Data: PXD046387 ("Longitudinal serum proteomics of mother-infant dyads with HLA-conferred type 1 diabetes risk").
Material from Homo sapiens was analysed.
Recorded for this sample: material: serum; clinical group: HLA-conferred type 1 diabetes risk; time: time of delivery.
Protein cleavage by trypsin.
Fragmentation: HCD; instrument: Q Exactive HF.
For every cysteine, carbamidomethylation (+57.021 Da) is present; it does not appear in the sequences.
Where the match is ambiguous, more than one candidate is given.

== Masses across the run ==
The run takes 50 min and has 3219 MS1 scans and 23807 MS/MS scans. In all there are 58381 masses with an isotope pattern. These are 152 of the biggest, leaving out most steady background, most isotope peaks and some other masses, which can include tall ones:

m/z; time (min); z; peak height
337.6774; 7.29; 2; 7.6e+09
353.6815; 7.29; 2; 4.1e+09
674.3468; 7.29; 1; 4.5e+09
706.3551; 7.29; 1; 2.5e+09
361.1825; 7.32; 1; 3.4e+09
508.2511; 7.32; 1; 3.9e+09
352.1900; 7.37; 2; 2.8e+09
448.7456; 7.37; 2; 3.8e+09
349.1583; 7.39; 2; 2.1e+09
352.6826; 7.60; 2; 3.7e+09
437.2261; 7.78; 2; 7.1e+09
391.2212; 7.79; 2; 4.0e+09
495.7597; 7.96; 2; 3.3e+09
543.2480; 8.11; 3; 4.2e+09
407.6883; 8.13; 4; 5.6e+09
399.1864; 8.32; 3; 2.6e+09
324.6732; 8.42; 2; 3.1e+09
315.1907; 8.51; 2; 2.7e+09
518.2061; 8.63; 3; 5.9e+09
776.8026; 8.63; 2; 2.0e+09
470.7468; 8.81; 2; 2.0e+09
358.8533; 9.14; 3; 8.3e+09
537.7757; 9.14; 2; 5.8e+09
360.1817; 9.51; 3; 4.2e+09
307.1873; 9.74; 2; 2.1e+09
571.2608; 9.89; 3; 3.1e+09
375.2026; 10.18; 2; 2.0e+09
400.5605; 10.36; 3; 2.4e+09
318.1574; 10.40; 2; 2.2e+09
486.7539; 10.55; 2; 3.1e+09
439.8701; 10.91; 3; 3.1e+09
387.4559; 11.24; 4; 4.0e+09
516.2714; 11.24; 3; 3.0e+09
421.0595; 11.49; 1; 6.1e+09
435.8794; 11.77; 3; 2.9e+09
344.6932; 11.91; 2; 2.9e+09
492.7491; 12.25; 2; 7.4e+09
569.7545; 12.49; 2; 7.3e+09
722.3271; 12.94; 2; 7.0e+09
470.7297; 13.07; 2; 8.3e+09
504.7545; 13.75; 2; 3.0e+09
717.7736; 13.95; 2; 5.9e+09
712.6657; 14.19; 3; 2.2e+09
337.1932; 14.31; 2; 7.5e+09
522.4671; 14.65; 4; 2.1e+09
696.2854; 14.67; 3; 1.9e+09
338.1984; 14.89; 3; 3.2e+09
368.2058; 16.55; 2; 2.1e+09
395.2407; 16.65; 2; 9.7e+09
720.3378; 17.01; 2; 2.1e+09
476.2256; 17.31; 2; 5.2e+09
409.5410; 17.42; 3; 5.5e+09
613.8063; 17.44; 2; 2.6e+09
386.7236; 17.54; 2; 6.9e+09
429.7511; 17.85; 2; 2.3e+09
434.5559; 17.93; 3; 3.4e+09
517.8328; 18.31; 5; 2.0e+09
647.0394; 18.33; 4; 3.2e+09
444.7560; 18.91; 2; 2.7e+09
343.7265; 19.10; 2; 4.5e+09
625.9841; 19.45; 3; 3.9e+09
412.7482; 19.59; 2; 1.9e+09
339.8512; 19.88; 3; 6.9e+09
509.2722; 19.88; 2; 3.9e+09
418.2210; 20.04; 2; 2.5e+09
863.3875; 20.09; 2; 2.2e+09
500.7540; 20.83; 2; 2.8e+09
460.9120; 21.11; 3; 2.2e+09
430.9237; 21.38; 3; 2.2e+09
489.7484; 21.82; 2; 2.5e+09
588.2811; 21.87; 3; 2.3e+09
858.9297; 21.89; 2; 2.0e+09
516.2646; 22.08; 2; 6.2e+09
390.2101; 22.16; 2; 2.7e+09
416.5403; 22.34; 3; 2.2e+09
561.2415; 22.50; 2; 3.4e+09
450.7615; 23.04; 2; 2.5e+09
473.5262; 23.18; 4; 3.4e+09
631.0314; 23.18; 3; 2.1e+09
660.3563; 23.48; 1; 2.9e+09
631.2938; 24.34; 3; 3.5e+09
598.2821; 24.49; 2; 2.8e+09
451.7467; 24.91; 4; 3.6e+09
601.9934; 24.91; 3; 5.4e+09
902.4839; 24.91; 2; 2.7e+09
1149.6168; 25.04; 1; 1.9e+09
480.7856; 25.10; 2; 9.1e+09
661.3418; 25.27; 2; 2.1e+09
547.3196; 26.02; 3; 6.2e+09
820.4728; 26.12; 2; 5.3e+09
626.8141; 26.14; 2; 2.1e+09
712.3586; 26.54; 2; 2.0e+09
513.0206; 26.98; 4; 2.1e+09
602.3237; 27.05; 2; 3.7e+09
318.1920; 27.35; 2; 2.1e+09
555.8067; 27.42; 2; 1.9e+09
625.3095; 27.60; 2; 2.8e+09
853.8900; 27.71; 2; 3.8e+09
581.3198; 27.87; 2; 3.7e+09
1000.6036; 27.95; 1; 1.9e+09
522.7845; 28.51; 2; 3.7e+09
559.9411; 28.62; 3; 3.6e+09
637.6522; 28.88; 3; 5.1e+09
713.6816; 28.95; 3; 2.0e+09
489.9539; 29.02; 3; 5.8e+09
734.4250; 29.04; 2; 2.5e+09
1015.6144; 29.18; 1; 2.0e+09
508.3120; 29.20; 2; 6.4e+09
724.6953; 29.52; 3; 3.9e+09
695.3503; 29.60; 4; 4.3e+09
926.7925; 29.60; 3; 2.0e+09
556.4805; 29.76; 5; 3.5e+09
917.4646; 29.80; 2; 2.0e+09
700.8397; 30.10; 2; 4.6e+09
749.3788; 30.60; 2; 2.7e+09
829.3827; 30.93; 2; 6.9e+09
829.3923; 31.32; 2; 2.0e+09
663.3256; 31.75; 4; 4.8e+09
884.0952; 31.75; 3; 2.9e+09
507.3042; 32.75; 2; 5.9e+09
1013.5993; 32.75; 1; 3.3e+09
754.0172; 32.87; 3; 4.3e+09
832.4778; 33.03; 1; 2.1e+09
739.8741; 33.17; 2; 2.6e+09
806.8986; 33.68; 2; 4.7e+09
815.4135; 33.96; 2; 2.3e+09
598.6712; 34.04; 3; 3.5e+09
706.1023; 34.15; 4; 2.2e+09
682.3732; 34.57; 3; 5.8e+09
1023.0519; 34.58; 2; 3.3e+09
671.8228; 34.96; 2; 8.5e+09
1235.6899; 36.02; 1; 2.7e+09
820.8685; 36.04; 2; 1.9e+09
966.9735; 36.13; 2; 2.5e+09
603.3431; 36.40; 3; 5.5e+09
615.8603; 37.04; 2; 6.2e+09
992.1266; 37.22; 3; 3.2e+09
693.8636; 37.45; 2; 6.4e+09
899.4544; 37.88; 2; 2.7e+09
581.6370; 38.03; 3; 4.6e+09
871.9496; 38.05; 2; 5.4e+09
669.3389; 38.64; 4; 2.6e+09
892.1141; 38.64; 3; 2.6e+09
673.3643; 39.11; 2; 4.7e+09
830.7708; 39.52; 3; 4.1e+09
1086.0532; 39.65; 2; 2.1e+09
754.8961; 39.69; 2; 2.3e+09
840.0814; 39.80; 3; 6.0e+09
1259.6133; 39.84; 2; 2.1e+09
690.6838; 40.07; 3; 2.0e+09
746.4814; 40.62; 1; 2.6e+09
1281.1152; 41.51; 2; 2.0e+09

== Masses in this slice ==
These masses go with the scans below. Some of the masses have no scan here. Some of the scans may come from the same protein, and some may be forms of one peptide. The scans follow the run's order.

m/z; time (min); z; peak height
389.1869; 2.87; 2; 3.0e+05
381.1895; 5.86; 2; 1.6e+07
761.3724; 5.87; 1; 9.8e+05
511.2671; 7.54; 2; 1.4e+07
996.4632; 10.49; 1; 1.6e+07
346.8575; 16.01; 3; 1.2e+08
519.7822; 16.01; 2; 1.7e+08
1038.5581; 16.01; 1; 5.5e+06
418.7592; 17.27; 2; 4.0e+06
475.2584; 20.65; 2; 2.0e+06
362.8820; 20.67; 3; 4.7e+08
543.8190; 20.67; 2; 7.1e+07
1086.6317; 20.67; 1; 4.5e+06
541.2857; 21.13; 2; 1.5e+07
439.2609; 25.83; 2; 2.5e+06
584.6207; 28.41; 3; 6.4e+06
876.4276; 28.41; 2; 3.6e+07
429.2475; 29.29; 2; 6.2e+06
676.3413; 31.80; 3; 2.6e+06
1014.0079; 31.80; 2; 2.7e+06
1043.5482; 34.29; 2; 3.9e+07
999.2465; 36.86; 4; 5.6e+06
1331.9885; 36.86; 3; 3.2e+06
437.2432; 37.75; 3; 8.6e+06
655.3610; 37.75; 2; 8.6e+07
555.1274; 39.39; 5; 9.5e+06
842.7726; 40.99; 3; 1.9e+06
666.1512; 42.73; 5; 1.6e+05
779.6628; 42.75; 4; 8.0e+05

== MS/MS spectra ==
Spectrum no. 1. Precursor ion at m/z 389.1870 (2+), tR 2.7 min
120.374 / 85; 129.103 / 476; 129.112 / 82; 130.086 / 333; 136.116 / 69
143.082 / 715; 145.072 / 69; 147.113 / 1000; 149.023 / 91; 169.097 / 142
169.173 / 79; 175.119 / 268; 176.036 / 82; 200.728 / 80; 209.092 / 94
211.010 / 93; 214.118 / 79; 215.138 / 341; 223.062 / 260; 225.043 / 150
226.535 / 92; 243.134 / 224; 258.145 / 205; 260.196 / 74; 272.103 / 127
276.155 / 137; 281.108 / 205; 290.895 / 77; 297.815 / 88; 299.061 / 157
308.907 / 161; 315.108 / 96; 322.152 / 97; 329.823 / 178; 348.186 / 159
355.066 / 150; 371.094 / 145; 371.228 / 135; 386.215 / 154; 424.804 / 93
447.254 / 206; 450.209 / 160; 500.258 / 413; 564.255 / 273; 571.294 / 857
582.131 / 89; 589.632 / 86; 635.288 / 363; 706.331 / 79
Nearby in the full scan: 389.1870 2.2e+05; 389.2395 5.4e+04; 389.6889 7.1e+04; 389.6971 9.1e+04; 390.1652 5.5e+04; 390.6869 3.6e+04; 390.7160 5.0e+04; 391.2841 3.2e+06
Ranking:
#1 AAANQM(ox)R, 99%
Annotated peaks: 129.112 -> imm(R), 143.082 -> b2+, 175.119 -> y1+, 214.118 -> b3+, 322.152 -> y2+, 386.215 -> y3-CH4SO+, 450.209 -> y3+, 500.258 -> y4-CH4SO+, 564.255 -> y4+, 571.294 -> y5-CH4SO+, 635.288 -> y5+, 706.331 -> y6+

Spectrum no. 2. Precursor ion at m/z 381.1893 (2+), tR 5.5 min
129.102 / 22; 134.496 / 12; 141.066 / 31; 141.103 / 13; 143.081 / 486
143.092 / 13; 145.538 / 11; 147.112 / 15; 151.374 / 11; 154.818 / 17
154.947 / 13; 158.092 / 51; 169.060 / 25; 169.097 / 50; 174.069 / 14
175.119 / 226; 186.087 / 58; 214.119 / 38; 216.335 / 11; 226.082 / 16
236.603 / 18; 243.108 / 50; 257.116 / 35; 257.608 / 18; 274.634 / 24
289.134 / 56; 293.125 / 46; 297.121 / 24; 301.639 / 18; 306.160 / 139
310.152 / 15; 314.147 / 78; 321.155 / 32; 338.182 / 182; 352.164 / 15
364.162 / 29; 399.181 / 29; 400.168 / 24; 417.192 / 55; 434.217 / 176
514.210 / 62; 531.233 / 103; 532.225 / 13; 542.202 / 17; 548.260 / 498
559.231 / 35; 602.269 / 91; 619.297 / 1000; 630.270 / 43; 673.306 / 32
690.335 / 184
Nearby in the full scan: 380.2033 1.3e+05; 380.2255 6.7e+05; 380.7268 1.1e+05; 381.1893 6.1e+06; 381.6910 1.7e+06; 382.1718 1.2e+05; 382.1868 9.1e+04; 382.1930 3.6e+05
Relative to scan 1, this peptide measures about 16.00 Da lighter. Shared peaks include scan 1's b2+, b3+ and y1+. Moved by the same mass: that scan's y2+ to 306.160, y3+ to 434.217, y4+ to 548.260, y5+ to 619.297, y6+ to 690.335.
Ranking:
#1 AAANQMR, 99%
Annotated peaks: 143.081 -> b2+, 158.092 -> y1-NH3+, 175.119 -> y1+, 186.087 -> internal AN, 214.119 -> b3+, 243.108 -> internal NQ, 274.634 -> y4++, 289.134 -> y2-NH3+, 301.639 -> y5-NH3++, 306.160 -> y2+, 310.152 -> y5++, 314.147 -> internal ANQ, 417.192 -> y3-NH3+, 434.217 -> y3+, 531.233 -> y4-NH3+, 548.260 -> y4+, 602.269 -> y5-NH3+, 619.297 -> y5+, 673.306 -> y6-NH3+, 690.335 -> y6+

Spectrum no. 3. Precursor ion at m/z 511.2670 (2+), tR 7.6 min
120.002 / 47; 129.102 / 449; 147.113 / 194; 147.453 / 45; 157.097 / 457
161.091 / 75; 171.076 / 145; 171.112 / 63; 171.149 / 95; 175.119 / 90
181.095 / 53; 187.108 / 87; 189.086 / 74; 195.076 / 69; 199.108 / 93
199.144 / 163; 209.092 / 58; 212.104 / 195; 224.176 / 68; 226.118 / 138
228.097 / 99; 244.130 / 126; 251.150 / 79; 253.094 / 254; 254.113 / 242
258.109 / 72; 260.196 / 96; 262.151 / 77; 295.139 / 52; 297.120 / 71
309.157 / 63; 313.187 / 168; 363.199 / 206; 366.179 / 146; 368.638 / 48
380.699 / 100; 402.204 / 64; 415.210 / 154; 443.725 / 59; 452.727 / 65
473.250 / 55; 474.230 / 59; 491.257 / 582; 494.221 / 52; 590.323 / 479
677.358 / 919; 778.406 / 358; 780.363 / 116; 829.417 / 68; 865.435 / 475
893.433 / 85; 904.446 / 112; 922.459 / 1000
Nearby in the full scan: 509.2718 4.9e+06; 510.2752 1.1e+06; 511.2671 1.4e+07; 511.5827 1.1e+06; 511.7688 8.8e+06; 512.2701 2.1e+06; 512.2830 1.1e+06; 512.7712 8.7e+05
Ranking:
#1 VGSTSVQTSR, 99%
Annotated peaks: 129.102 -> a2+, 157.097 -> b2+, 161.091 -> internal ST-CO, 171.076 -> internal ST-H2O, 175.119 -> y1+, 187.108 -> internal SV, 189.086 -> internal ST, 226.118 -> b3-H2O+, 244.130 -> b3+, 262.151 -> y2+, 363.199 -> y3+, 380.699 -> y7-H2O++, 452.727 -> y9-H2O++, 473.250 -> y4-H2O+, 474.230 -> y4-NH3+, 491.257 -> y4+, 590.323 -> y5+, 677.358 -> y6+, 778.406 -> y7+, 865.435 -> y8+, 904.446 -> y9-H2O+, 922.459 -> y9+

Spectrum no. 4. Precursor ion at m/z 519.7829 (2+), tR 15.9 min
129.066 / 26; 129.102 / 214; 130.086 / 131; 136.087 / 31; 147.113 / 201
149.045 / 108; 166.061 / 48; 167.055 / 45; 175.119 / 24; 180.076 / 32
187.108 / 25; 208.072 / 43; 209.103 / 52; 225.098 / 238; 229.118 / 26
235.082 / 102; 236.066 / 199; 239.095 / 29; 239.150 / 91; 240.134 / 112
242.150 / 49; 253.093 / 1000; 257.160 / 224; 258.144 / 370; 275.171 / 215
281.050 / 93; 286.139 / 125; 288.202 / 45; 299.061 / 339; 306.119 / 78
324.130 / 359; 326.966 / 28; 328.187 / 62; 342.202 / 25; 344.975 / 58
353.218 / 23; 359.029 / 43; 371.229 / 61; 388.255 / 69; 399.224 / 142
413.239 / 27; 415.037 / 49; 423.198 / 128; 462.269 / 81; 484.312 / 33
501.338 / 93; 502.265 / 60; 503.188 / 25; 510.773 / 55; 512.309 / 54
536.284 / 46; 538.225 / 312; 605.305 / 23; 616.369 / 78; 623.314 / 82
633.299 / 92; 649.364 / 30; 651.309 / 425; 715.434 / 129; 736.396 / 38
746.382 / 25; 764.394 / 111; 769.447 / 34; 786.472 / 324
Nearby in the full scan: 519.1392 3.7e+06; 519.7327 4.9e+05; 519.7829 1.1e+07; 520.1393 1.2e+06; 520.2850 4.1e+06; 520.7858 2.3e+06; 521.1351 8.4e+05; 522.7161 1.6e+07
Ranking:
#1 DHAVDLIQK, 99%
Annotated peaks: 129.102 -> y1-H2O+, 130.086 -> y1-NH3+, 147.113 -> y1+, 209.103 -> internal HA, 225.098 -> a2+, 229.118 -> internal DL, 235.082 -> b2-H2O+, 242.150 -> internal IQ, 253.093 -> b2+, 257.160 -> y2-H2O+, 258.144 -> y2-NH3+, 275.171 -> y2+, 286.139 -> internal AVD, 306.119 -> b3-H2O+, 324.130 -> b3+, 328.187 -> internal VDL, 342.202 -> internal DLI, 371.229 -> y3-NH3+, 388.255 -> y3+, 399.224 -> internal AVDL, 423.198 -> b4+, 462.269 -> y8++, 484.312 -> y4-NH3+, 501.338 -> y4+, 510.773 -> precursor-H2O++, 538.225 -> b5+, 616.369 -> y5+, 623.314 -> a6+, 633.299 -> b6-H2O+, 651.309 -> b6+, 715.434 -> y6+, 736.396 -> a7+, 746.382 -> b7-H2O+, 764.394 -> b7+, 769.447 -> y7-NH3+, 786.472 -> y7+

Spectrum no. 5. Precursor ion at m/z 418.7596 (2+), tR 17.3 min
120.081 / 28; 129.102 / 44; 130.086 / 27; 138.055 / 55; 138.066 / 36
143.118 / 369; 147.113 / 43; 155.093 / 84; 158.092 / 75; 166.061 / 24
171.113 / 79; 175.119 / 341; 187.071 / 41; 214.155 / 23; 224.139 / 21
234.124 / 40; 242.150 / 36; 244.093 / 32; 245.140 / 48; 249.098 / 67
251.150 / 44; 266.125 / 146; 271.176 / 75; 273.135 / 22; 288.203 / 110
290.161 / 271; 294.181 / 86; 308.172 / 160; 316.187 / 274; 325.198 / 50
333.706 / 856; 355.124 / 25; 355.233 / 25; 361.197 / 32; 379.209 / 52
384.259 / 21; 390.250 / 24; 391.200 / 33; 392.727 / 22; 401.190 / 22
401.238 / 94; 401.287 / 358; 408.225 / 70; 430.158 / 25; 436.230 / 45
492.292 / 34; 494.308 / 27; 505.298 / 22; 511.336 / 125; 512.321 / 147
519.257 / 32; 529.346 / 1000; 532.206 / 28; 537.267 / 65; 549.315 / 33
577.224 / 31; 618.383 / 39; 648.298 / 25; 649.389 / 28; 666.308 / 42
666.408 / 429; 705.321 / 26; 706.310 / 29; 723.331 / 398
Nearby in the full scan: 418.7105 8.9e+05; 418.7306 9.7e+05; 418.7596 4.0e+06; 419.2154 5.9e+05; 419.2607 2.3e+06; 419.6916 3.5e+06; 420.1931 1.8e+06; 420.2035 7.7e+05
Ranking:
#1 GLHQLLR, 99%
Annotated peaks: 143.118 -> a2+, 158.092 -> y1-NH3+, 171.113 -> b2+, 175.119 -> y1+, 214.155 -> internal QL-CO, 242.150 -> internal QL, 251.150 -> internal LH, 266.125 -> internal HQ, 271.176 -> y2-NH3+, 288.203 -> y2+, 290.161 -> b3-H2O+, 308.172 -> b3+, 333.706 -> y5++, 355.233 -> internal QLL, 379.209 -> internal LHQ, 384.259 -> y3-NH3+, 390.250 -> y6++, 401.287 -> y3+, 436.230 -> b4+, 492.292 -> internal LHQL, 511.336 -> y4-H2O+, 512.321 -> y4-NH3+, 529.346 -> y4+, 549.315 -> b5+, 666.408 -> y5+

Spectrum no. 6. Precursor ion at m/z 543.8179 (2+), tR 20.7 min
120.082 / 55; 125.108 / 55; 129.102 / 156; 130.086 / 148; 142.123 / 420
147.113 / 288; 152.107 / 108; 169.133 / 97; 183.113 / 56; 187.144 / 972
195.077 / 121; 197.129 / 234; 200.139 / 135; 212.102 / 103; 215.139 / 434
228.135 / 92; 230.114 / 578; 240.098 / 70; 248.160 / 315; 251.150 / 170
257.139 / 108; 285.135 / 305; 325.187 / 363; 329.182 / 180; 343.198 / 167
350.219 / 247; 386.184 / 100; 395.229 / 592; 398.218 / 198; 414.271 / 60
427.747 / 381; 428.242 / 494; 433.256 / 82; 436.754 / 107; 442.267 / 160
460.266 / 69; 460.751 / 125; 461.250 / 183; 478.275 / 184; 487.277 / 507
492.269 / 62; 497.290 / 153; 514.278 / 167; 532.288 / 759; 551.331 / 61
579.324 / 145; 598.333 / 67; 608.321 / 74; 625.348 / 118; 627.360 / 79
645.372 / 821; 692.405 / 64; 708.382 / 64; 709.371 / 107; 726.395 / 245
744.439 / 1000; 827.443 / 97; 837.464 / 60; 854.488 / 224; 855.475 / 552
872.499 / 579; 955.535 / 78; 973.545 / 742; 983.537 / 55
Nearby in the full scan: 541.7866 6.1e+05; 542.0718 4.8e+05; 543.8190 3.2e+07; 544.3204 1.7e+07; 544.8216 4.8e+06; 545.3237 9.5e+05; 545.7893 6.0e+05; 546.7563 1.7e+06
Ranking:
#1 ITQVLHFTK, 99%
Annotated peaks: 120.082 -> imm(F), 129.102 -> y1-H2O+, 130.086 -> y1-NH3+, 147.113 -> y1+, 187.144 -> a2+, 197.129 -> b2-H2O+, 200.139 -> internal QV-CO, 212.102 -> internal TQ-H2O, 215.139 -> b2+, 228.135 -> internal QV, 230.114 -> internal TQ, 248.160 -> y2+, 251.150 -> internal LH, 257.139 -> internal HF-CO, 285.135 -> internal HF, 325.187 -> b3-H2O+, 329.182 -> internal TQV, 343.198 -> b3+, 350.219 -> internal VLH, 386.184 -> internal HFT, 395.229 -> y3+, 398.218 -> internal LHF, 414.271 -> a4+, 427.747 -> y7-H2O++, 428.242 -> y7-NH3++, 436.754 -> y7++, 442.267 -> b4+, 478.275 -> y8-H2O++, 487.277 -> y8++, 497.290 -> internal VLHF, 514.278 -> y4-H2O+, 532.288 -> y4+, 627.360 -> y5-H2O+, 645.372 -> y5+, 692.405 -> b6+, 744.439 -> y6+, 854.488 -> y7-H2O+, 855.475 -> y7-NH3+, 872.499 -> y7+, 955.535 -> y8-H2O+, 973.545 -> y8+

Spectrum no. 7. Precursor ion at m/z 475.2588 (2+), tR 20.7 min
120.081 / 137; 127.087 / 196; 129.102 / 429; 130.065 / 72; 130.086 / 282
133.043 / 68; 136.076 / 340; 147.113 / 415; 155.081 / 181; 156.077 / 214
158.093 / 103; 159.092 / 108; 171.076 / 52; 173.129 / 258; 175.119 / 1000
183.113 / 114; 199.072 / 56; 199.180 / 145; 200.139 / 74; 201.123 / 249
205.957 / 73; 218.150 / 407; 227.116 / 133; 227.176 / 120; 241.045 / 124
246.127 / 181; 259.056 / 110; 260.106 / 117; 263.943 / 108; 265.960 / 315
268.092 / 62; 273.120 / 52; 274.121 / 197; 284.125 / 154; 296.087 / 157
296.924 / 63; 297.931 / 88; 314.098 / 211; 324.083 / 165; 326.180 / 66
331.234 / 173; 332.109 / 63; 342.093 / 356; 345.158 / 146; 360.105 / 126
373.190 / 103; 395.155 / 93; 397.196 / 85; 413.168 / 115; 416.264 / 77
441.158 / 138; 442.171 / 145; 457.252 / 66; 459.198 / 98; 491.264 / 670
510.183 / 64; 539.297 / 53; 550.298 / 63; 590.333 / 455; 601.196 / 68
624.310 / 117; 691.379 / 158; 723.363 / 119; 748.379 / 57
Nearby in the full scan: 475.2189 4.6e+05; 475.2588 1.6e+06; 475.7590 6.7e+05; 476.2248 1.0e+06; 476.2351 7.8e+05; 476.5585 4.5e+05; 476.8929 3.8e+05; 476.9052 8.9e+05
Ranking:
#1 GPEVQLVAH, 45%
Annotated peaks: 127.087 -> a2+, 155.081 -> b2+, 156.077 -> y1+, 227.116 -> y2+, 284.125 -> b3+, 326.180 -> y3+, 550.298 -> y5-NH3+

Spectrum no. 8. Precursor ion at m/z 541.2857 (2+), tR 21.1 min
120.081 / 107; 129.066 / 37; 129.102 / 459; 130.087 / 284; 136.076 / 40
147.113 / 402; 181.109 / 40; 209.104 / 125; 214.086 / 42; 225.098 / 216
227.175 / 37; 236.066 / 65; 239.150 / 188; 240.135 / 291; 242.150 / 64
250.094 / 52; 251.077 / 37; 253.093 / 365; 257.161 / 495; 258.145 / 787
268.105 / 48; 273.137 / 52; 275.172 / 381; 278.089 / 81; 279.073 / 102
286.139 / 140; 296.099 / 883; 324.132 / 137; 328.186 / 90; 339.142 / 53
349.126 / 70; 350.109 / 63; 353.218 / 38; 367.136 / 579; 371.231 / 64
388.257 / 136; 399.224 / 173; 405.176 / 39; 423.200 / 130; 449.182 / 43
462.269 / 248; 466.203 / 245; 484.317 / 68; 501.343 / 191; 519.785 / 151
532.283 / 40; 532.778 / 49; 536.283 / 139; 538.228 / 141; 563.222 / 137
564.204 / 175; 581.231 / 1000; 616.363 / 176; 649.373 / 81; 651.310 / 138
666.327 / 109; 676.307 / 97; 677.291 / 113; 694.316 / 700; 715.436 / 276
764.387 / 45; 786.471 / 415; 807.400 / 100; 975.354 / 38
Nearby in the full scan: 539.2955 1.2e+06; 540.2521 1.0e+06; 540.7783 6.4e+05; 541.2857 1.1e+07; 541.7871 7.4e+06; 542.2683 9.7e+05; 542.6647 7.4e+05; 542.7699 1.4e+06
Relative to scan 4, this peptide measures about 43.01 Da heavier. Recurring here: scan 4's y1+, y2+, y3+, y4+, y5+, y6+, y7+ and y8++. Moved by the same mass: scan 4's b2+ to 296.099, b3+ to 367.136, b4+ to 466.203, b5+ to 581.231, b6+ to 694.316.
Ranking:
#1 (carb)-DHAVDLIQK, 90%
Annotated peaks: 129.102 -> y1-H2O+, 130.087 -> y1-NH3+, 147.113 -> y1+, 181.109 -> internal HA-CO, 209.104 -> internal HA, 227.175 -> internal LI, 242.150 -> internal IQ, 257.161 -> y2-H2O+, 258.145 -> y2-NH3+, 268.105 -> a2+, 275.172 -> y2+, 278.089 -> b2-H2O+, 286.139 -> internal AVD, 296.099 -> b2+, 328.186 -> internal VDL, 339.142 -> a3+, 349.126 -> b3-H2O+, 367.136 -> b3+, 371.231 -> y3-NH3+, 388.257 -> y3+, 399.224 -> internal AVDL, 423.200 -> internal HAVD, 462.269 -> y8++, 466.203 -> b4+, 484.317 -> y4-NH3+, 501.343 -> y4+, 532.283 -> precursor-H2O++, 563.222 -> b5-H2O+, 581.231 -> b5+, 616.363 -> y5+, 676.307 -> b6-H2O+, 694.316 -> b6+, 715.436 -> y6+, 786.471 -> y7+, 807.400 -> b7+

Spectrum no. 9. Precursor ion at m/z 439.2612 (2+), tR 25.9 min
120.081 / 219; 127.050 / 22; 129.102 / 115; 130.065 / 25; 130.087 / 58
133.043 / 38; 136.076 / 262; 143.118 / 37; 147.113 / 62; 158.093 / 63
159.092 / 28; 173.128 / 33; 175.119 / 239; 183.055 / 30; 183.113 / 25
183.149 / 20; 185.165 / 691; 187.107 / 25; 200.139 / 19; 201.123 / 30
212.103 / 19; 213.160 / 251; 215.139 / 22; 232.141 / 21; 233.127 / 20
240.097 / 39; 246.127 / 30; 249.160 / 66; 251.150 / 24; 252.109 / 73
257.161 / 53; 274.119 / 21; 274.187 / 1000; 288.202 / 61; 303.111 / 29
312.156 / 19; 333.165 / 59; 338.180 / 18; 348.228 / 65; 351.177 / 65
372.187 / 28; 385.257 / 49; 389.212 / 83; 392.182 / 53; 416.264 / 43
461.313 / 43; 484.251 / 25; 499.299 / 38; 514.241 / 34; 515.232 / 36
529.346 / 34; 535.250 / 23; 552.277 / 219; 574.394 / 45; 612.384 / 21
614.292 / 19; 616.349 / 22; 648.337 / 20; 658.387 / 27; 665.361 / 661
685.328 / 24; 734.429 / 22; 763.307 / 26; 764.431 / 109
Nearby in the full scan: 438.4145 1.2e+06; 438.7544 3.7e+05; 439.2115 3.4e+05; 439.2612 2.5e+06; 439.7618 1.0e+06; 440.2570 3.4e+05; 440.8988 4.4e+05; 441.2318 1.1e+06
Ranking:
#1 LVLS(fo)YVR, 45%
#2 IVLS(fo)YVR, 45%
These differ only by I and L, which have the same mass.
Annotated peaks, assuming the first: 136.076 -> imm(Y), 158.093 -> y1-NH3+, 175.119 -> y1+, 185.165 -> a2+, 213.160 -> b2+, 257.161 -> y2-NH3+, 274.187 -> y2+, 392.182 -> internal LS(fo)Y, 535.250 -> y4-NH3+, 552.277 -> y4+, 648.337 -> y5-NH3+, 665.361 -> y5+, 764.431 -> y6+

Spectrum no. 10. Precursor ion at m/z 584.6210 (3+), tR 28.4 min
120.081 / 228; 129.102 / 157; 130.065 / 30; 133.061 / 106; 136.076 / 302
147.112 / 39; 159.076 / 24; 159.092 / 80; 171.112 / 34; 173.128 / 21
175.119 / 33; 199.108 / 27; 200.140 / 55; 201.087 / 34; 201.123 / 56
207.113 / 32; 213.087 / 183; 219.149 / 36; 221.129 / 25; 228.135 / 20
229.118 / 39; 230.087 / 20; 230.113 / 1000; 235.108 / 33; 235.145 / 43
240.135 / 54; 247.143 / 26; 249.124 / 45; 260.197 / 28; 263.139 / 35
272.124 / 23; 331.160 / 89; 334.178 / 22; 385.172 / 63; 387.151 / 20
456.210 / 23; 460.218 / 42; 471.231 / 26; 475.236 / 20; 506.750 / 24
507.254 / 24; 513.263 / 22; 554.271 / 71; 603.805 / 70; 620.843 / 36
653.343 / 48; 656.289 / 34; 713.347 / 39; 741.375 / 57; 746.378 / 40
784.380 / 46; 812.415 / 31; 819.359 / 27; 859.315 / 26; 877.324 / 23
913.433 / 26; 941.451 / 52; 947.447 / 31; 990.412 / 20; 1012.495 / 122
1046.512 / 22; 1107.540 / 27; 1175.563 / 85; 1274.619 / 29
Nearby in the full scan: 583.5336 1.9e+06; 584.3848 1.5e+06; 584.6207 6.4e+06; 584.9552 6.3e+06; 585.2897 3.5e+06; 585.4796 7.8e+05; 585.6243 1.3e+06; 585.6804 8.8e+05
Ranking:
#1 VEKPTADAEAYVFTPN, 99%
Annotated peaks: 120.081 -> imm(F), 133.061 -> y1+, 136.076 -> imm(Y), 171.112 -> internal PT-CO, 199.108 -> internal PT, 201.087 -> internal AE, 201.123 -> a2+, 207.113 -> internal AY-CO, 213.087 -> y2-NH3+, 219.149 -> internal VF-CO, 221.129 -> internal FT-CO, 229.118 -> b2+, 230.113 -> y2+, 235.108 -> internal AY, 235.145 -> internal YV-CO, 247.143 -> internal VF, 249.124 -> internal FT, 263.139 -> internal YV, 272.124 -> internal AEA, 331.160 -> y3+, 334.178 -> internal AYV, 385.172 -> internal PTAD, 387.151 -> internal ADAE, 456.210 -> internal PTADA, 460.218 -> y4-H2O+, 471.231 -> b9++, 506.750 -> b10++, 507.254 -> b10++ M+1, 741.375 -> b7+, 812.415 -> b8+, 941.451 -> b9+, 1012.495 -> b10+, 1175.563 -> b11+, 1274.619 -> b12+

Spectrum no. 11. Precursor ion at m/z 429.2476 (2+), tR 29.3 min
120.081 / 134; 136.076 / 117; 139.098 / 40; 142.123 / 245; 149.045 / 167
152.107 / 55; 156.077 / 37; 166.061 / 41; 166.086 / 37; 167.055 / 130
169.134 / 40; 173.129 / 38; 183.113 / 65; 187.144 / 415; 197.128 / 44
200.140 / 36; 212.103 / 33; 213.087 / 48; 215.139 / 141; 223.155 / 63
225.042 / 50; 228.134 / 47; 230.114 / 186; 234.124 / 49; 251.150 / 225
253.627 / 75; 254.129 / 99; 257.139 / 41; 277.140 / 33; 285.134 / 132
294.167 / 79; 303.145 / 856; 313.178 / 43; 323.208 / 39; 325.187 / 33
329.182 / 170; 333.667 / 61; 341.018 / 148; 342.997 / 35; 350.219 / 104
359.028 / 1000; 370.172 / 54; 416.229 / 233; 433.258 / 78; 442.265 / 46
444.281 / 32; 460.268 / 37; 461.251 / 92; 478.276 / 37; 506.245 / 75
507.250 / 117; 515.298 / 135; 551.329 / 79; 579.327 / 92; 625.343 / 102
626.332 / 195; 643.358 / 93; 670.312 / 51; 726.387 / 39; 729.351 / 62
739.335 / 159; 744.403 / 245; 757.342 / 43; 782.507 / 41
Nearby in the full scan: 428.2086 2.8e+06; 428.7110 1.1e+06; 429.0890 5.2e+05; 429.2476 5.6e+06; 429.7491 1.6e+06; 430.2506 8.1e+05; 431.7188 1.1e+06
Compared with scan 6, this peptide measures about 229.14 Da lighter. The peaks in common include scan 6's b2+ and b4+. Moved by the same mass: scan 6's y3+ to 166.086 (y1+ here), y4+ to 303.145 (y2+ here), y5+ to 416.229 (y3+ here), y6+ to 515.298 (y4+ here), y7+ to 643.358 (y5+ here).
Ranking:
#1 ITQVLHF, 99%
Annotated peaks: 120.081 -> imm(F), 166.086 -> y1+, 187.144 -> a2+, 197.128 -> b2-H2O+, 215.139 -> b2+, 285.134 -> y2-H2O+, 303.145 -> y2+, 325.187 -> b3-H2O+, 329.182 -> internal TQV, 350.219 -> internal VLH, 416.229 -> y3+, 442.265 -> b4+, 478.276 -> internal QVLH, 515.298 -> y4+, 626.332 -> y5-NH3+, 643.358 -> y5+, 726.387 -> y6-H2O+, 744.403 -> y6+

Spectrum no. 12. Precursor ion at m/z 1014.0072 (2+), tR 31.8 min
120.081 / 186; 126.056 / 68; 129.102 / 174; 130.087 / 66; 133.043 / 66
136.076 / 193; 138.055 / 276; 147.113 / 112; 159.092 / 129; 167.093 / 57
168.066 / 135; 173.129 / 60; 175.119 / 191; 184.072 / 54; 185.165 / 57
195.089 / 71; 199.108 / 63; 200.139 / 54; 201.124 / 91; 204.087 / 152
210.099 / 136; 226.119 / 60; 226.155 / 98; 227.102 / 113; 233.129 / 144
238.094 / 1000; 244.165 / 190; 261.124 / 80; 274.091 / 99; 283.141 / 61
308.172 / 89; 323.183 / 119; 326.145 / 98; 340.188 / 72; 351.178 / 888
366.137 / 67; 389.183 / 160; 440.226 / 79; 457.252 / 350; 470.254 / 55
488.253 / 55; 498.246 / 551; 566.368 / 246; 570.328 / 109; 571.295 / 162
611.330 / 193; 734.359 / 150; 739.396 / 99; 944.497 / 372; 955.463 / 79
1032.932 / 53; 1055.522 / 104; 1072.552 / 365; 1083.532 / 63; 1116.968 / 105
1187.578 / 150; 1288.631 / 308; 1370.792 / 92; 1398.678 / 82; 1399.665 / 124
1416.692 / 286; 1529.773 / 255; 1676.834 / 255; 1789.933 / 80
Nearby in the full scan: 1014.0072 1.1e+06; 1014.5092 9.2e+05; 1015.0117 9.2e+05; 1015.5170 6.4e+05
Ranking:
#1 (carb)-GHLFLQTDQPIYNPGQR, 90%
Annotated peaks: 120.081 -> imm(F), 136.076 -> imm(Y), 175.119 -> y1+, 210.099 -> a2+, 226.119 -> internal QP, 238.094 -> b2+, 283.141 -> internal PGQ, 323.183 -> a3+, 351.178 -> b3+, 440.226 -> y4-NH3+, 457.252 -> y4+, 470.254 -> a4+, 488.253 -> internal PIYN, 498.246 -> b4+, 571.295 -> y5+, 611.330 -> b5+, 734.359 -> y6+, 739.396 -> b6+, 944.497 -> y8+, 955.463 -> b8+, 1055.522 -> y9-NH3+, 1072.552 -> y9+, 1083.532 -> b9+, 1187.578 -> y10+, 1288.631 -> y11+, 1398.678 -> y12-H2O+, 1399.665 -> y12-NH3+, 1416.692 -> y12+, 1529.773 -> y13+, 1676.834 -> y14+, 1789.933 -> y15+

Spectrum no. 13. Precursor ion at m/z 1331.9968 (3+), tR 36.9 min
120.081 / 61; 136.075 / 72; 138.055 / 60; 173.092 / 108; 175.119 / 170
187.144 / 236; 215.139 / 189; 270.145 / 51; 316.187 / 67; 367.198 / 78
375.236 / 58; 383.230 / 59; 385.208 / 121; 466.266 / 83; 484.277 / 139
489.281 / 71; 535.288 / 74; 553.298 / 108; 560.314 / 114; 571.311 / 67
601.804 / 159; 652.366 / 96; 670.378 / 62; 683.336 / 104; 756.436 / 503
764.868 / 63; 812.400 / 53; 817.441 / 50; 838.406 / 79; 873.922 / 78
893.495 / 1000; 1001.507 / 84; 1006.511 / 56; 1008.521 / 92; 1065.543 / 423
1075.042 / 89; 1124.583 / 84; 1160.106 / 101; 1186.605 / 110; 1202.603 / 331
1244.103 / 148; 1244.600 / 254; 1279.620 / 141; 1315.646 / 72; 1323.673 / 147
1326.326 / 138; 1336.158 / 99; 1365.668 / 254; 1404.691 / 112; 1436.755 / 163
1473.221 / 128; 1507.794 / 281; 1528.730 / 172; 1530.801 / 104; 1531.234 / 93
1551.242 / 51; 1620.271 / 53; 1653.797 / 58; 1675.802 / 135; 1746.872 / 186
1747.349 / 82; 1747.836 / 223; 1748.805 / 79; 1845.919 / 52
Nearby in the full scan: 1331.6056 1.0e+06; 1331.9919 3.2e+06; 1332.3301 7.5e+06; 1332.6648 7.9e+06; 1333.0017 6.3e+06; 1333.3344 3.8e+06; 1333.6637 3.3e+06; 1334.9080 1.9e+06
Ranking:
#1 TLTSVSVFVDHHLAPSFYFVAFYYHGDHPVANSLR, 99%
Annotated peaks: 120.081 -> imm(F), 136.075 -> imm(Y), 175.119 -> y1+, 187.144 -> a2+, 215.139 -> b2+, 316.187 -> b3+, 375.236 -> y3+, 385.208 -> b4-H2O+, 484.277 -> b5-H2O+, 489.281 -> y4+, 560.314 -> y5+, 571.311 -> b6-H2O+, 601.804 -> y11++, 670.378 -> b7-H2O+, 683.336 -> y12++, 756.436 -> y7+, 764.868 -> y13++, 817.441 -> b8-H2O+, 838.406 -> y14++, 873.922 -> y15++, 893.495 -> y8+, 1001.507 -> b18++, 1008.521 -> y9+, 1065.543 -> y10+, 1075.042 -> b19++, 1124.583 -> b20++, 1160.106 -> b21++, 1186.605 -> b11+, 1202.603 -> y11+, 1244.103 -> y21++, 1244.600 -> y21++ M+1, 1279.620 -> y22++, 1323.673 -> b12+, 1326.326 -> precursor-NH3+++, 1336.158 -> y23++, 1365.668 -> y12+, 1404.691 -> y24++, 1436.755 -> b13+, 1473.221 -> y25++, 1507.794 -> b14+, 1528.730 -> y13+, 1551.242 -> b27++, 1653.797 -> y28++, 1675.802 -> y14+, 1845.919 -> y16+

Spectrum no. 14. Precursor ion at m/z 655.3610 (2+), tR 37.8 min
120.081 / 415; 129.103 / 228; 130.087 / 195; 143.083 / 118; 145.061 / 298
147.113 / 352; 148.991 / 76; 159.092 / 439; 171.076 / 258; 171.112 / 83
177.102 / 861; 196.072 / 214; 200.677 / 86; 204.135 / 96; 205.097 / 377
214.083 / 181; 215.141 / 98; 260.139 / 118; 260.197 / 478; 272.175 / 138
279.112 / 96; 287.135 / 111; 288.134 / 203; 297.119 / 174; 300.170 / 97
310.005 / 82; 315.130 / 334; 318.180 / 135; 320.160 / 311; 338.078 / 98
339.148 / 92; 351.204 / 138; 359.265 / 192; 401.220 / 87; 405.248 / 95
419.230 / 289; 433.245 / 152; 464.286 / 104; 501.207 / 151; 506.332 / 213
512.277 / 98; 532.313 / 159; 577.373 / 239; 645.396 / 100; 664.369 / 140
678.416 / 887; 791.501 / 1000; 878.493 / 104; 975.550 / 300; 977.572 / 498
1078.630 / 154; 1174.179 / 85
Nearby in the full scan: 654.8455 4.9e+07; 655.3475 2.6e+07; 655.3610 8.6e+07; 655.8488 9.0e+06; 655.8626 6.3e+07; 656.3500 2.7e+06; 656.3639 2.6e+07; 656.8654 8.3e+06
Ranking:
#1 GSSTWLTAFVLK, 99%
Annotated peaks: 120.081 -> imm(F), 129.103 -> y1-H2O+, 130.087 -> y1-NH3+, 145.061 -> b2+, 147.113 -> y1+, 159.092 -> imm(W), 214.083 -> b3-H2O+, 215.141 -> internal LT, 260.139 -> internal TW-CO, 260.197 -> y2+, 272.175 -> internal WL-CO, 288.134 -> internal TW, 300.170 -> internal WL, 315.130 -> b4-H2O+, 318.180 -> internal AFV, 320.160 -> internal TAF, 359.265 -> y3+, 401.220 -> internal TWL, 419.230 -> internal TAFV, 433.245 -> internal LTAF, 501.207 -> b5-H2O+, 506.332 -> y4+, 577.373 -> y5+, 678.416 -> y6+, 791.501 -> y7+, 977.572 -> y8+, 1078.630 -> y9+
Probable co-eluting peptide: GFEPTLEALFGK (2+, m/z 654.85): 204.135 -> y2+, 205.097 -> b2+, 351.204 -> y3+, 464.286 -> y4+, 664.369 -> y6+, 878.493 -> y8+, 975.550 -> y9+

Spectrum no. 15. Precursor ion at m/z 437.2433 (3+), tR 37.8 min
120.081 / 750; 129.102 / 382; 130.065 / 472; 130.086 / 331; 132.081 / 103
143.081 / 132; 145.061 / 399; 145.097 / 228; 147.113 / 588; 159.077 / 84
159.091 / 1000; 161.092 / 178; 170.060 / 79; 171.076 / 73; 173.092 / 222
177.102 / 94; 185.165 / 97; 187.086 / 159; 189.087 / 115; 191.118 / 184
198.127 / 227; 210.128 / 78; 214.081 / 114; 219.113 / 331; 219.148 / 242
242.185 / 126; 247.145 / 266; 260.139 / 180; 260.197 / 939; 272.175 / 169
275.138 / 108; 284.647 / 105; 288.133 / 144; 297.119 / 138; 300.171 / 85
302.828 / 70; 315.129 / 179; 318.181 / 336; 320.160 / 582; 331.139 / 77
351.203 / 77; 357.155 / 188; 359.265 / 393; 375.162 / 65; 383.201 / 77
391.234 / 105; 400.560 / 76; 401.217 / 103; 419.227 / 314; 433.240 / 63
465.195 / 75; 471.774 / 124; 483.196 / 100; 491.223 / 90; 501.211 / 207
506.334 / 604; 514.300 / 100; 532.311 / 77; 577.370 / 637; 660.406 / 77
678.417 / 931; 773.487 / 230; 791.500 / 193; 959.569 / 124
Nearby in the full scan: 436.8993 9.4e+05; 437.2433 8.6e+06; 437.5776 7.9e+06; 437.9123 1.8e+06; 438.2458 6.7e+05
Same neutral mass as scan 14, at another charge and at about the same time. Shared peaks include scan 14's b2+, y1+, y2+, y3+, y4+, y5+, y6+ and y7+.
Ranking:
#1 GSSTWLTAFVLK, 99%
Annotated peaks: 120.081 -> imm(F), 129.102 -> y1-H2O+, 130.086 -> y1-NH3+, 145.061 -> b2+, 145.097 -> internal TA-CO, 147.113 -> y1+, 159.091 -> imm(W), 161.092 -> internal ST-CO, 171.076 -> internal ST-H2O, 173.092 -> internal TA, 189.087 -> internal ST, 191.118 -> internal AF-CO, 214.081 -> b3-H2O+, 219.113 -> internal AF, 219.148 -> internal FV-CO, 242.185 -> y2-H2O+, 247.145 -> internal FV, 260.139 -> internal TW-CO, 260.197 -> y2+, 272.175 -> internal WL-CO, 288.133 -> internal TW, 300.171 -> internal WL, 315.129 -> b4-H2O+, 318.181 -> internal AFV, 320.160 -> internal TAF, 359.265 -> y3+, 401.217 -> internal TWL, 419.227 -> internal TAFV, 501.211 -> b5-H2O+, 506.334 -> y4+, 577.370 -> y5+, 660.406 -> y6-H2O+, 678.417 -> y6+, 773.487 -> y7-H2O+, 791.500 -> y7+, 959.569 -> y8-H2O+

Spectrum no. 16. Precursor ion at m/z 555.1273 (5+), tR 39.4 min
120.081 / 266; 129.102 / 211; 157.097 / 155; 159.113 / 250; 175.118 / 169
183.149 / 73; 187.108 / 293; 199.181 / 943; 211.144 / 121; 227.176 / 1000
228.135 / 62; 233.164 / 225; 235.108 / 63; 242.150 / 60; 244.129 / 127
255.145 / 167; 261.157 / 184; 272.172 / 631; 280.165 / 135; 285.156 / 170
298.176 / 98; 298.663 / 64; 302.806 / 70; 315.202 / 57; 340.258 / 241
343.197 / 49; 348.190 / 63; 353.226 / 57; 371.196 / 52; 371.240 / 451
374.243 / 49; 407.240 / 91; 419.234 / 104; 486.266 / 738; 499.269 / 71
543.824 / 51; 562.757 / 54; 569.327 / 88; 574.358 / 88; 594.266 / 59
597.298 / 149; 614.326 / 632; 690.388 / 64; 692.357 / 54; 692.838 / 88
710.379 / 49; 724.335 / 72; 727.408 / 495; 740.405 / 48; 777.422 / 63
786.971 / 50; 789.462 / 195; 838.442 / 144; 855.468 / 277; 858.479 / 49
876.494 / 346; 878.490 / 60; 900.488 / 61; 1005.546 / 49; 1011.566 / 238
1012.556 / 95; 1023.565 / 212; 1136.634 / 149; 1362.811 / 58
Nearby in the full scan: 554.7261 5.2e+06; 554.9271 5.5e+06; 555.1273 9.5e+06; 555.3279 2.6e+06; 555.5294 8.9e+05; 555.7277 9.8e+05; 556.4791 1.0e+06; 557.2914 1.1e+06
Ranking:
#1 LLLFSPSVVHLGVPLSVGVQLQDVPR via the M+2 peak, 99%
Annotated peaks: 120.081 -> imm(F), 129.102 -> internal GV-CO, 157.097 -> internal GV, 159.113 -> internal SV-CO, 175.118 -> y1+, 183.149 -> internal PL-CO, 187.108 -> internal SV, 199.181 -> a2+, 211.144 -> internal PL, 227.176 -> b2+, 228.135 -> internal VQ, 233.164 -> internal LF-CO, 235.108 -> internal FS, 242.150 -> internal QL, 244.129 -> internal SVG, 255.145 -> y2-NH3+, 261.157 -> internal LF, 272.172 -> y2+, 280.165 -> internal PLS-H2O, 285.156 -> internal GVQ, 298.176 -> internal PLS, 298.663 -> y5-H2O++, 340.258 -> b3+, 343.197 -> internal SVGV, 348.190 -> internal LFS, 353.226 -> y3-H2O+, 371.240 -> y3+, 374.243 -> internal LLF, 407.240 -> internal VHLG, 419.234 -> y7-H2O++, 486.266 -> y4+, 574.358 -> b5+, 597.298 -> y5-NH3+, 614.326 -> y5+, 710.379 -> y6-NH3+, 727.408 -> y6+, 786.971 -> b15++, 838.442 -> y7-NH3+, 855.468 -> y7+, 1011.566 -> y9+, 1362.811 -> b13+

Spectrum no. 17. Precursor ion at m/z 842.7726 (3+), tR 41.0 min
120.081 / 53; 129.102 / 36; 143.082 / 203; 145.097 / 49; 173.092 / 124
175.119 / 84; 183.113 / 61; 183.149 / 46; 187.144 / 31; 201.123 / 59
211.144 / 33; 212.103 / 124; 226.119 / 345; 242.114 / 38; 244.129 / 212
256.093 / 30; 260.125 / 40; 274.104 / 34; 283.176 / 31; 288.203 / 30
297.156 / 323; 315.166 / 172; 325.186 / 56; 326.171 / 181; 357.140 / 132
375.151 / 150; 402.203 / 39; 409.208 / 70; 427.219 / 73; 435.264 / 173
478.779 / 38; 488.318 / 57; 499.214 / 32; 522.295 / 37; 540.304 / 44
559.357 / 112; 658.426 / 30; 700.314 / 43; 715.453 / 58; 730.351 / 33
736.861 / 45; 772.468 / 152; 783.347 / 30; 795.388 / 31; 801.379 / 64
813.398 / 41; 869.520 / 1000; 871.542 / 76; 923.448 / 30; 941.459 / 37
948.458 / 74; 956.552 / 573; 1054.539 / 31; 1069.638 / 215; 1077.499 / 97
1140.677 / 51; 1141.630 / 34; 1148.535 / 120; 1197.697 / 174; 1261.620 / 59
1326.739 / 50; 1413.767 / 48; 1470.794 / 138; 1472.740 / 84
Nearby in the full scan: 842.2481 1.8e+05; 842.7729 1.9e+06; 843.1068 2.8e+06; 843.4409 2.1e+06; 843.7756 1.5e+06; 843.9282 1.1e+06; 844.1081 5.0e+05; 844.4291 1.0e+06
Ranking:
#1 (carb)-VTASDPLDTLGSEGALSPGGVASLLR, 85%
Annotated peaks: 143.082 -> b1+, 145.097 -> internal TA-CO, 173.092 -> internal TA, 175.119 -> y1+, 183.113 -> internal LS-H2O, 183.149 -> internal PL-CO, 201.123 -> internal LS, 211.144 -> internal PL, 212.103 -> internal PGG, 226.119 -> b2-H2O+, 242.114 -> internal SPG, 244.129 -> b2+, 256.093 -> internal ASD-H2O, 260.125 -> internal TAS, 274.104 -> internal ASD, 288.203 -> y2+, 297.156 -> b3-H2O+, 315.166 -> b3+, 326.171 -> internal DPL, 375.151 -> internal TASD, 402.203 -> b4+, 427.219 -> internal PLDT, 435.264 -> y9++, 478.779 -> y10++, 488.318 -> y4+, 499.214 -> b5-H2O+, 540.304 -> internal PLDTL, 559.357 -> y5+, 658.426 -> y6+, 715.453 -> y7+, 772.468 -> y8+, 869.520 -> y9+, 956.552 -> y10+, 1054.539 -> y22-NH3++, 1069.638 -> y11+, 1140.677 -> y12+, 1197.697 -> y13+, 1326.739 -> y14+, 1413.767 -> y15+, 1470.794 -> y16+

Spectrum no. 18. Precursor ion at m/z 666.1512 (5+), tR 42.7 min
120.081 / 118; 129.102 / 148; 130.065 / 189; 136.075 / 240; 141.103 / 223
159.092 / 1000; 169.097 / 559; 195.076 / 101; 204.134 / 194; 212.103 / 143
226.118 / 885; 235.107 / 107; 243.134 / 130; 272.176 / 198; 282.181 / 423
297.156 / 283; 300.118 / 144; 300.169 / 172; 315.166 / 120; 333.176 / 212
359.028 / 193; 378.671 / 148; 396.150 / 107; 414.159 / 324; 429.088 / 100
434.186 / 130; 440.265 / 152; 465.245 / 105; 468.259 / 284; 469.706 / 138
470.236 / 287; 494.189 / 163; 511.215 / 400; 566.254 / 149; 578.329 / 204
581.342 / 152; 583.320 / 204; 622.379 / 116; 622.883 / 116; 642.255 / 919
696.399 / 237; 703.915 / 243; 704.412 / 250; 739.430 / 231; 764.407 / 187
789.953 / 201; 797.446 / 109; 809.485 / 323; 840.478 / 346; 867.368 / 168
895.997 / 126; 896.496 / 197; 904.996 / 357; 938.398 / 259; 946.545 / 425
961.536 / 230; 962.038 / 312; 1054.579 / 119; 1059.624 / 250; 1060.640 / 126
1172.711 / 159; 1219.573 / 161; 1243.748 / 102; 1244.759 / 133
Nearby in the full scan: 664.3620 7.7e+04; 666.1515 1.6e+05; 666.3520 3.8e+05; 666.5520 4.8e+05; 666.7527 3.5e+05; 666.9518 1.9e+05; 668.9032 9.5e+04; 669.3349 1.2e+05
Ranking:
#1 NPSDPMPQAPALWIETTAYALLHLLLHEGK, 98%
Annotated peaks: 129.102 -> y1-H2O+, 136.075 -> imm(Y), 141.103 -> internal AP-CO, 159.092 -> imm(W), 169.097 -> internal AP, 195.076 -> b2-NH3+, 204.134 -> y2+, 212.103 -> b2+, 226.118 -> internal PQ, 235.107 -> internal AY, 243.134 -> internal IE, 272.176 -> internal LW-CO, 282.181 -> internal PAL, 297.156 -> internal PQA, 300.118 -> internal PSD, 300.169 -> internal LW, 315.166 -> y3-H2O+, 333.176 -> y3+, 396.150 -> b4-H2O+, 414.159 -> b4+, 465.245 -> internal PQAPA, 468.259 -> internal PALW, 470.236 -> y4+, 494.189 -> b5-NH3+, 511.215 -> b5+, 578.329 -> internal PQAPAL, 581.342 -> internal PALWI, 583.320 -> y5+, 622.379 -> y11++, 622.883 -> y11++ M+1, 642.255 -> b6+, 696.399 -> y6+, 703.915 -> y12++, 704.412 -> y12++ M+1, 739.430 -> y13++, 789.953 -> y14++, 809.485 -> y7+, 840.478 -> y15++, 867.368 -> b8+, 895.997 -> y16-H2O++, 896.496 -> y16-H2O++ M+1, 904.996 -> y16++, 938.398 -> b9+, 946.545 -> y8+, 961.536 -> y17++, 962.038 -> y17++ M+1, 1054.579 -> y18++, 1059.624 -> y9+, 1172.711 -> y10+, 1219.573 -> b12+, 1243.748 -> y11+, 1244.759 -> y11+ M+1

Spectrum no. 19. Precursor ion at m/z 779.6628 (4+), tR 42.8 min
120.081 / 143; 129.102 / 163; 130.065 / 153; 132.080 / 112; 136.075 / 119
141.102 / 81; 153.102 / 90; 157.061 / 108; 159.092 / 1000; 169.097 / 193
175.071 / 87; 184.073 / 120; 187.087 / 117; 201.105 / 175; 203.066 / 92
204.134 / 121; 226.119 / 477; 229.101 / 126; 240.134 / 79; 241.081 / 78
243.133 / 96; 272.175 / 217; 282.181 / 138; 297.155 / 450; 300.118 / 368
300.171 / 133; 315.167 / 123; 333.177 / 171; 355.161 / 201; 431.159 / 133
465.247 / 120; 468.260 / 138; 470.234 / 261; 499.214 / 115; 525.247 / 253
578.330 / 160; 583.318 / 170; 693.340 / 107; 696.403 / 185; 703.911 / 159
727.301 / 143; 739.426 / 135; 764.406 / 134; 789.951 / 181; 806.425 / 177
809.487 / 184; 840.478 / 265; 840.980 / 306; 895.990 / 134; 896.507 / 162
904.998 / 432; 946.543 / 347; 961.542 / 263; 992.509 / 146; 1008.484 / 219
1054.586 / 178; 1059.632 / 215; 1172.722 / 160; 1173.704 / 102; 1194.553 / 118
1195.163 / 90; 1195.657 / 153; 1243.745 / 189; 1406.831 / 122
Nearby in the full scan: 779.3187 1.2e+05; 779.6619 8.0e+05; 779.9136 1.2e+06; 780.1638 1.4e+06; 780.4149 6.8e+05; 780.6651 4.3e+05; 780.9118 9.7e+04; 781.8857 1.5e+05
Against scan 18, this peptide measures about 211.10 Da lighter. Shared peaks include scan 18's y11+, y12++, y13++, y14++, y15++, y16++, y17++ and y18++. Moved by the same mass: scan 18's b4+ to 203.066 (b2+ here), b5+ to 300.118 (b3+ here), b6+ to 431.159 (b4+ here), b9+ to 727.301 (b7+ here), b12+ to 1008.484 (b10+ here).
Ranking:
#1 SDPMPQAPALWIETTAYALLHLLLHEGK, 99%
Annotated peaks: 129.102 -> y1-H2O+, 136.075 -> imm(Y), 141.102 -> internal AP-CO, 159.092 -> imm(W), 169.097 -> internal AP, 175.071 -> a2+, 201.105 -> internal PM-CO, 203.066 -> b2+, 204.134 -> y2+, 226.119 -> internal PQ, 229.101 -> internal PM, 240.134 -> internal APA, 243.133 -> internal IE, 272.175 -> internal LW-CO, 282.181 -> internal PAL, 297.155 -> internal PQA, 300.118 -> b3+, 300.171 -> internal LW, 315.167 -> y3-H2O+, 333.177 -> y3+, 431.159 -> b4+, 465.247 -> internal PQAPA, 468.260 -> internal PALW, 470.234 -> y4+, 525.247 -> internal PMPQA, 578.330 -> internal PQAPAL, 583.318 -> y5+, 696.403 -> y6+, 703.911 -> y12++, 727.301 -> b7+, 739.426 -> y13++, 789.951 -> y14++, 809.487 -> y7+, 840.478 -> y15++, 840.980 -> y15++ M+1, 895.990 -> y16-H2O++, 904.998 -> y16++, 946.543 -> y8+, 961.542 -> y17++, 1008.484 -> b10+, 1054.586 -> y18++, 1059.632 -> y9+, 1172.722 -> y10+, 1194.553 -> b11+, 1195.163 -> y21++, 1195.657 -> y21++ M+1, 1243.745 -> y11+

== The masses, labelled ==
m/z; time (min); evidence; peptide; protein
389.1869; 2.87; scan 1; AAANQM(ox)R; C4B (or a close relative)
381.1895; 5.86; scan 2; AAANQMR; C4B (or a close relative)
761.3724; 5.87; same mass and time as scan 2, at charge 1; AAANQMR; C4B (or a close relative)
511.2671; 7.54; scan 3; VGSTSVQTSR; C1S
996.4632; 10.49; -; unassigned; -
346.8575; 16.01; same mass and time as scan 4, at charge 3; DHAVDLIQK; C4B (or a close relative)
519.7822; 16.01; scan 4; DHAVDLIQK; C4B (or a close relative)
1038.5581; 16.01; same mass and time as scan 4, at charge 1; DHAVDLIQK; C4B (or a close relative)
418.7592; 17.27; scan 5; GLHQLLR; C4B (or a close relative)
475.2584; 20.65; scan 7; GPEVQLVAH (only a guess); C4B (or a close relative), if the peptide is right
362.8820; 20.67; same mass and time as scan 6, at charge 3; ITQVLHFTK; C4B (or a close relative)
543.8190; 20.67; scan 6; ITQVLHFTK; C4B (or a close relative)
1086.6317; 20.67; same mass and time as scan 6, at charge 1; ITQVLHFTK; C4B (or a close relative)
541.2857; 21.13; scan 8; (carb)-DHAVDLIQK; C4B (or a close relative)
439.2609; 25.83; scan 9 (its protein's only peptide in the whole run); LVLS(fo)YVR (I or L uncertain); IGF2R (or a close relative) (rests on one peptide)
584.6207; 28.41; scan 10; VEKPTADAEAYVFTPN; C1S
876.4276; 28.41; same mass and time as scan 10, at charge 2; VEKPTADAEAYVFTPN; C1S
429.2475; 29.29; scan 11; ITQVLHF; C4B (or a close relative)
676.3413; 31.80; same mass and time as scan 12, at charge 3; (carb)-GHLFLQTDQPIYNPGQR; C4B (or a close relative)
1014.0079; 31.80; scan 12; (carb)-GHLFLQTDQPIYNPGQR; C4B (or a close relative)
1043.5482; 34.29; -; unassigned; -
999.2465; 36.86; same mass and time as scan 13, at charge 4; TLTSVSVFVDHHLAPSFYFVAFYYHGDHPVANSLR; C4B (or a close relative)
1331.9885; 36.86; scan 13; TLTSVSVFVDHHLAPSFYFVAFYYHGDHPVANSLR; C4B (or a close relative)
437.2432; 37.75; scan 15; GSSTWLTAFVLK; C4B
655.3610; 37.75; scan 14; GSSTWLTAFVLK; C4B
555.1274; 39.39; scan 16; LLLFSPSVVHLGVPLSVGVQLQDVPR via the M+2 peak; C4B (or a close relative)
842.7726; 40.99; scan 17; (carb)-VTASDPLDTLGSEGALSPGGVASLLR; C4B (or a close relative)
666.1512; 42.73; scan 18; NPSDPMPQAPALWIETTAYALLHLLLHEGK; C4B (or a close relative)
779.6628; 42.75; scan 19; SDPMPQAPALWIETTAYALLHLLLHEGK; C4B (or a close relative)

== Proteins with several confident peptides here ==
- Scans 1, 2, 4, 5, 6, 8, 11, 12, 13, 14, 15, 16, 17, 18 and 19: 12 peptides of Complement C4-B (C4B, P0C0L5). These scans cover residues 23-48, 98-104, 139-155, 525-559, 980-1005, 1043-1051, 1073-1084, 1249-1278, 1647-1655 and 1659-1665 of its 1744 residues. 11 of the peptides could also come from a close relative. Scan 7 may belong here too.
- Scans 3 and 10: 2 peptides of Complement C1s subcomponent (C1S, P09871). These scans cover residues 487-496 and 600-615 of its 688 residues.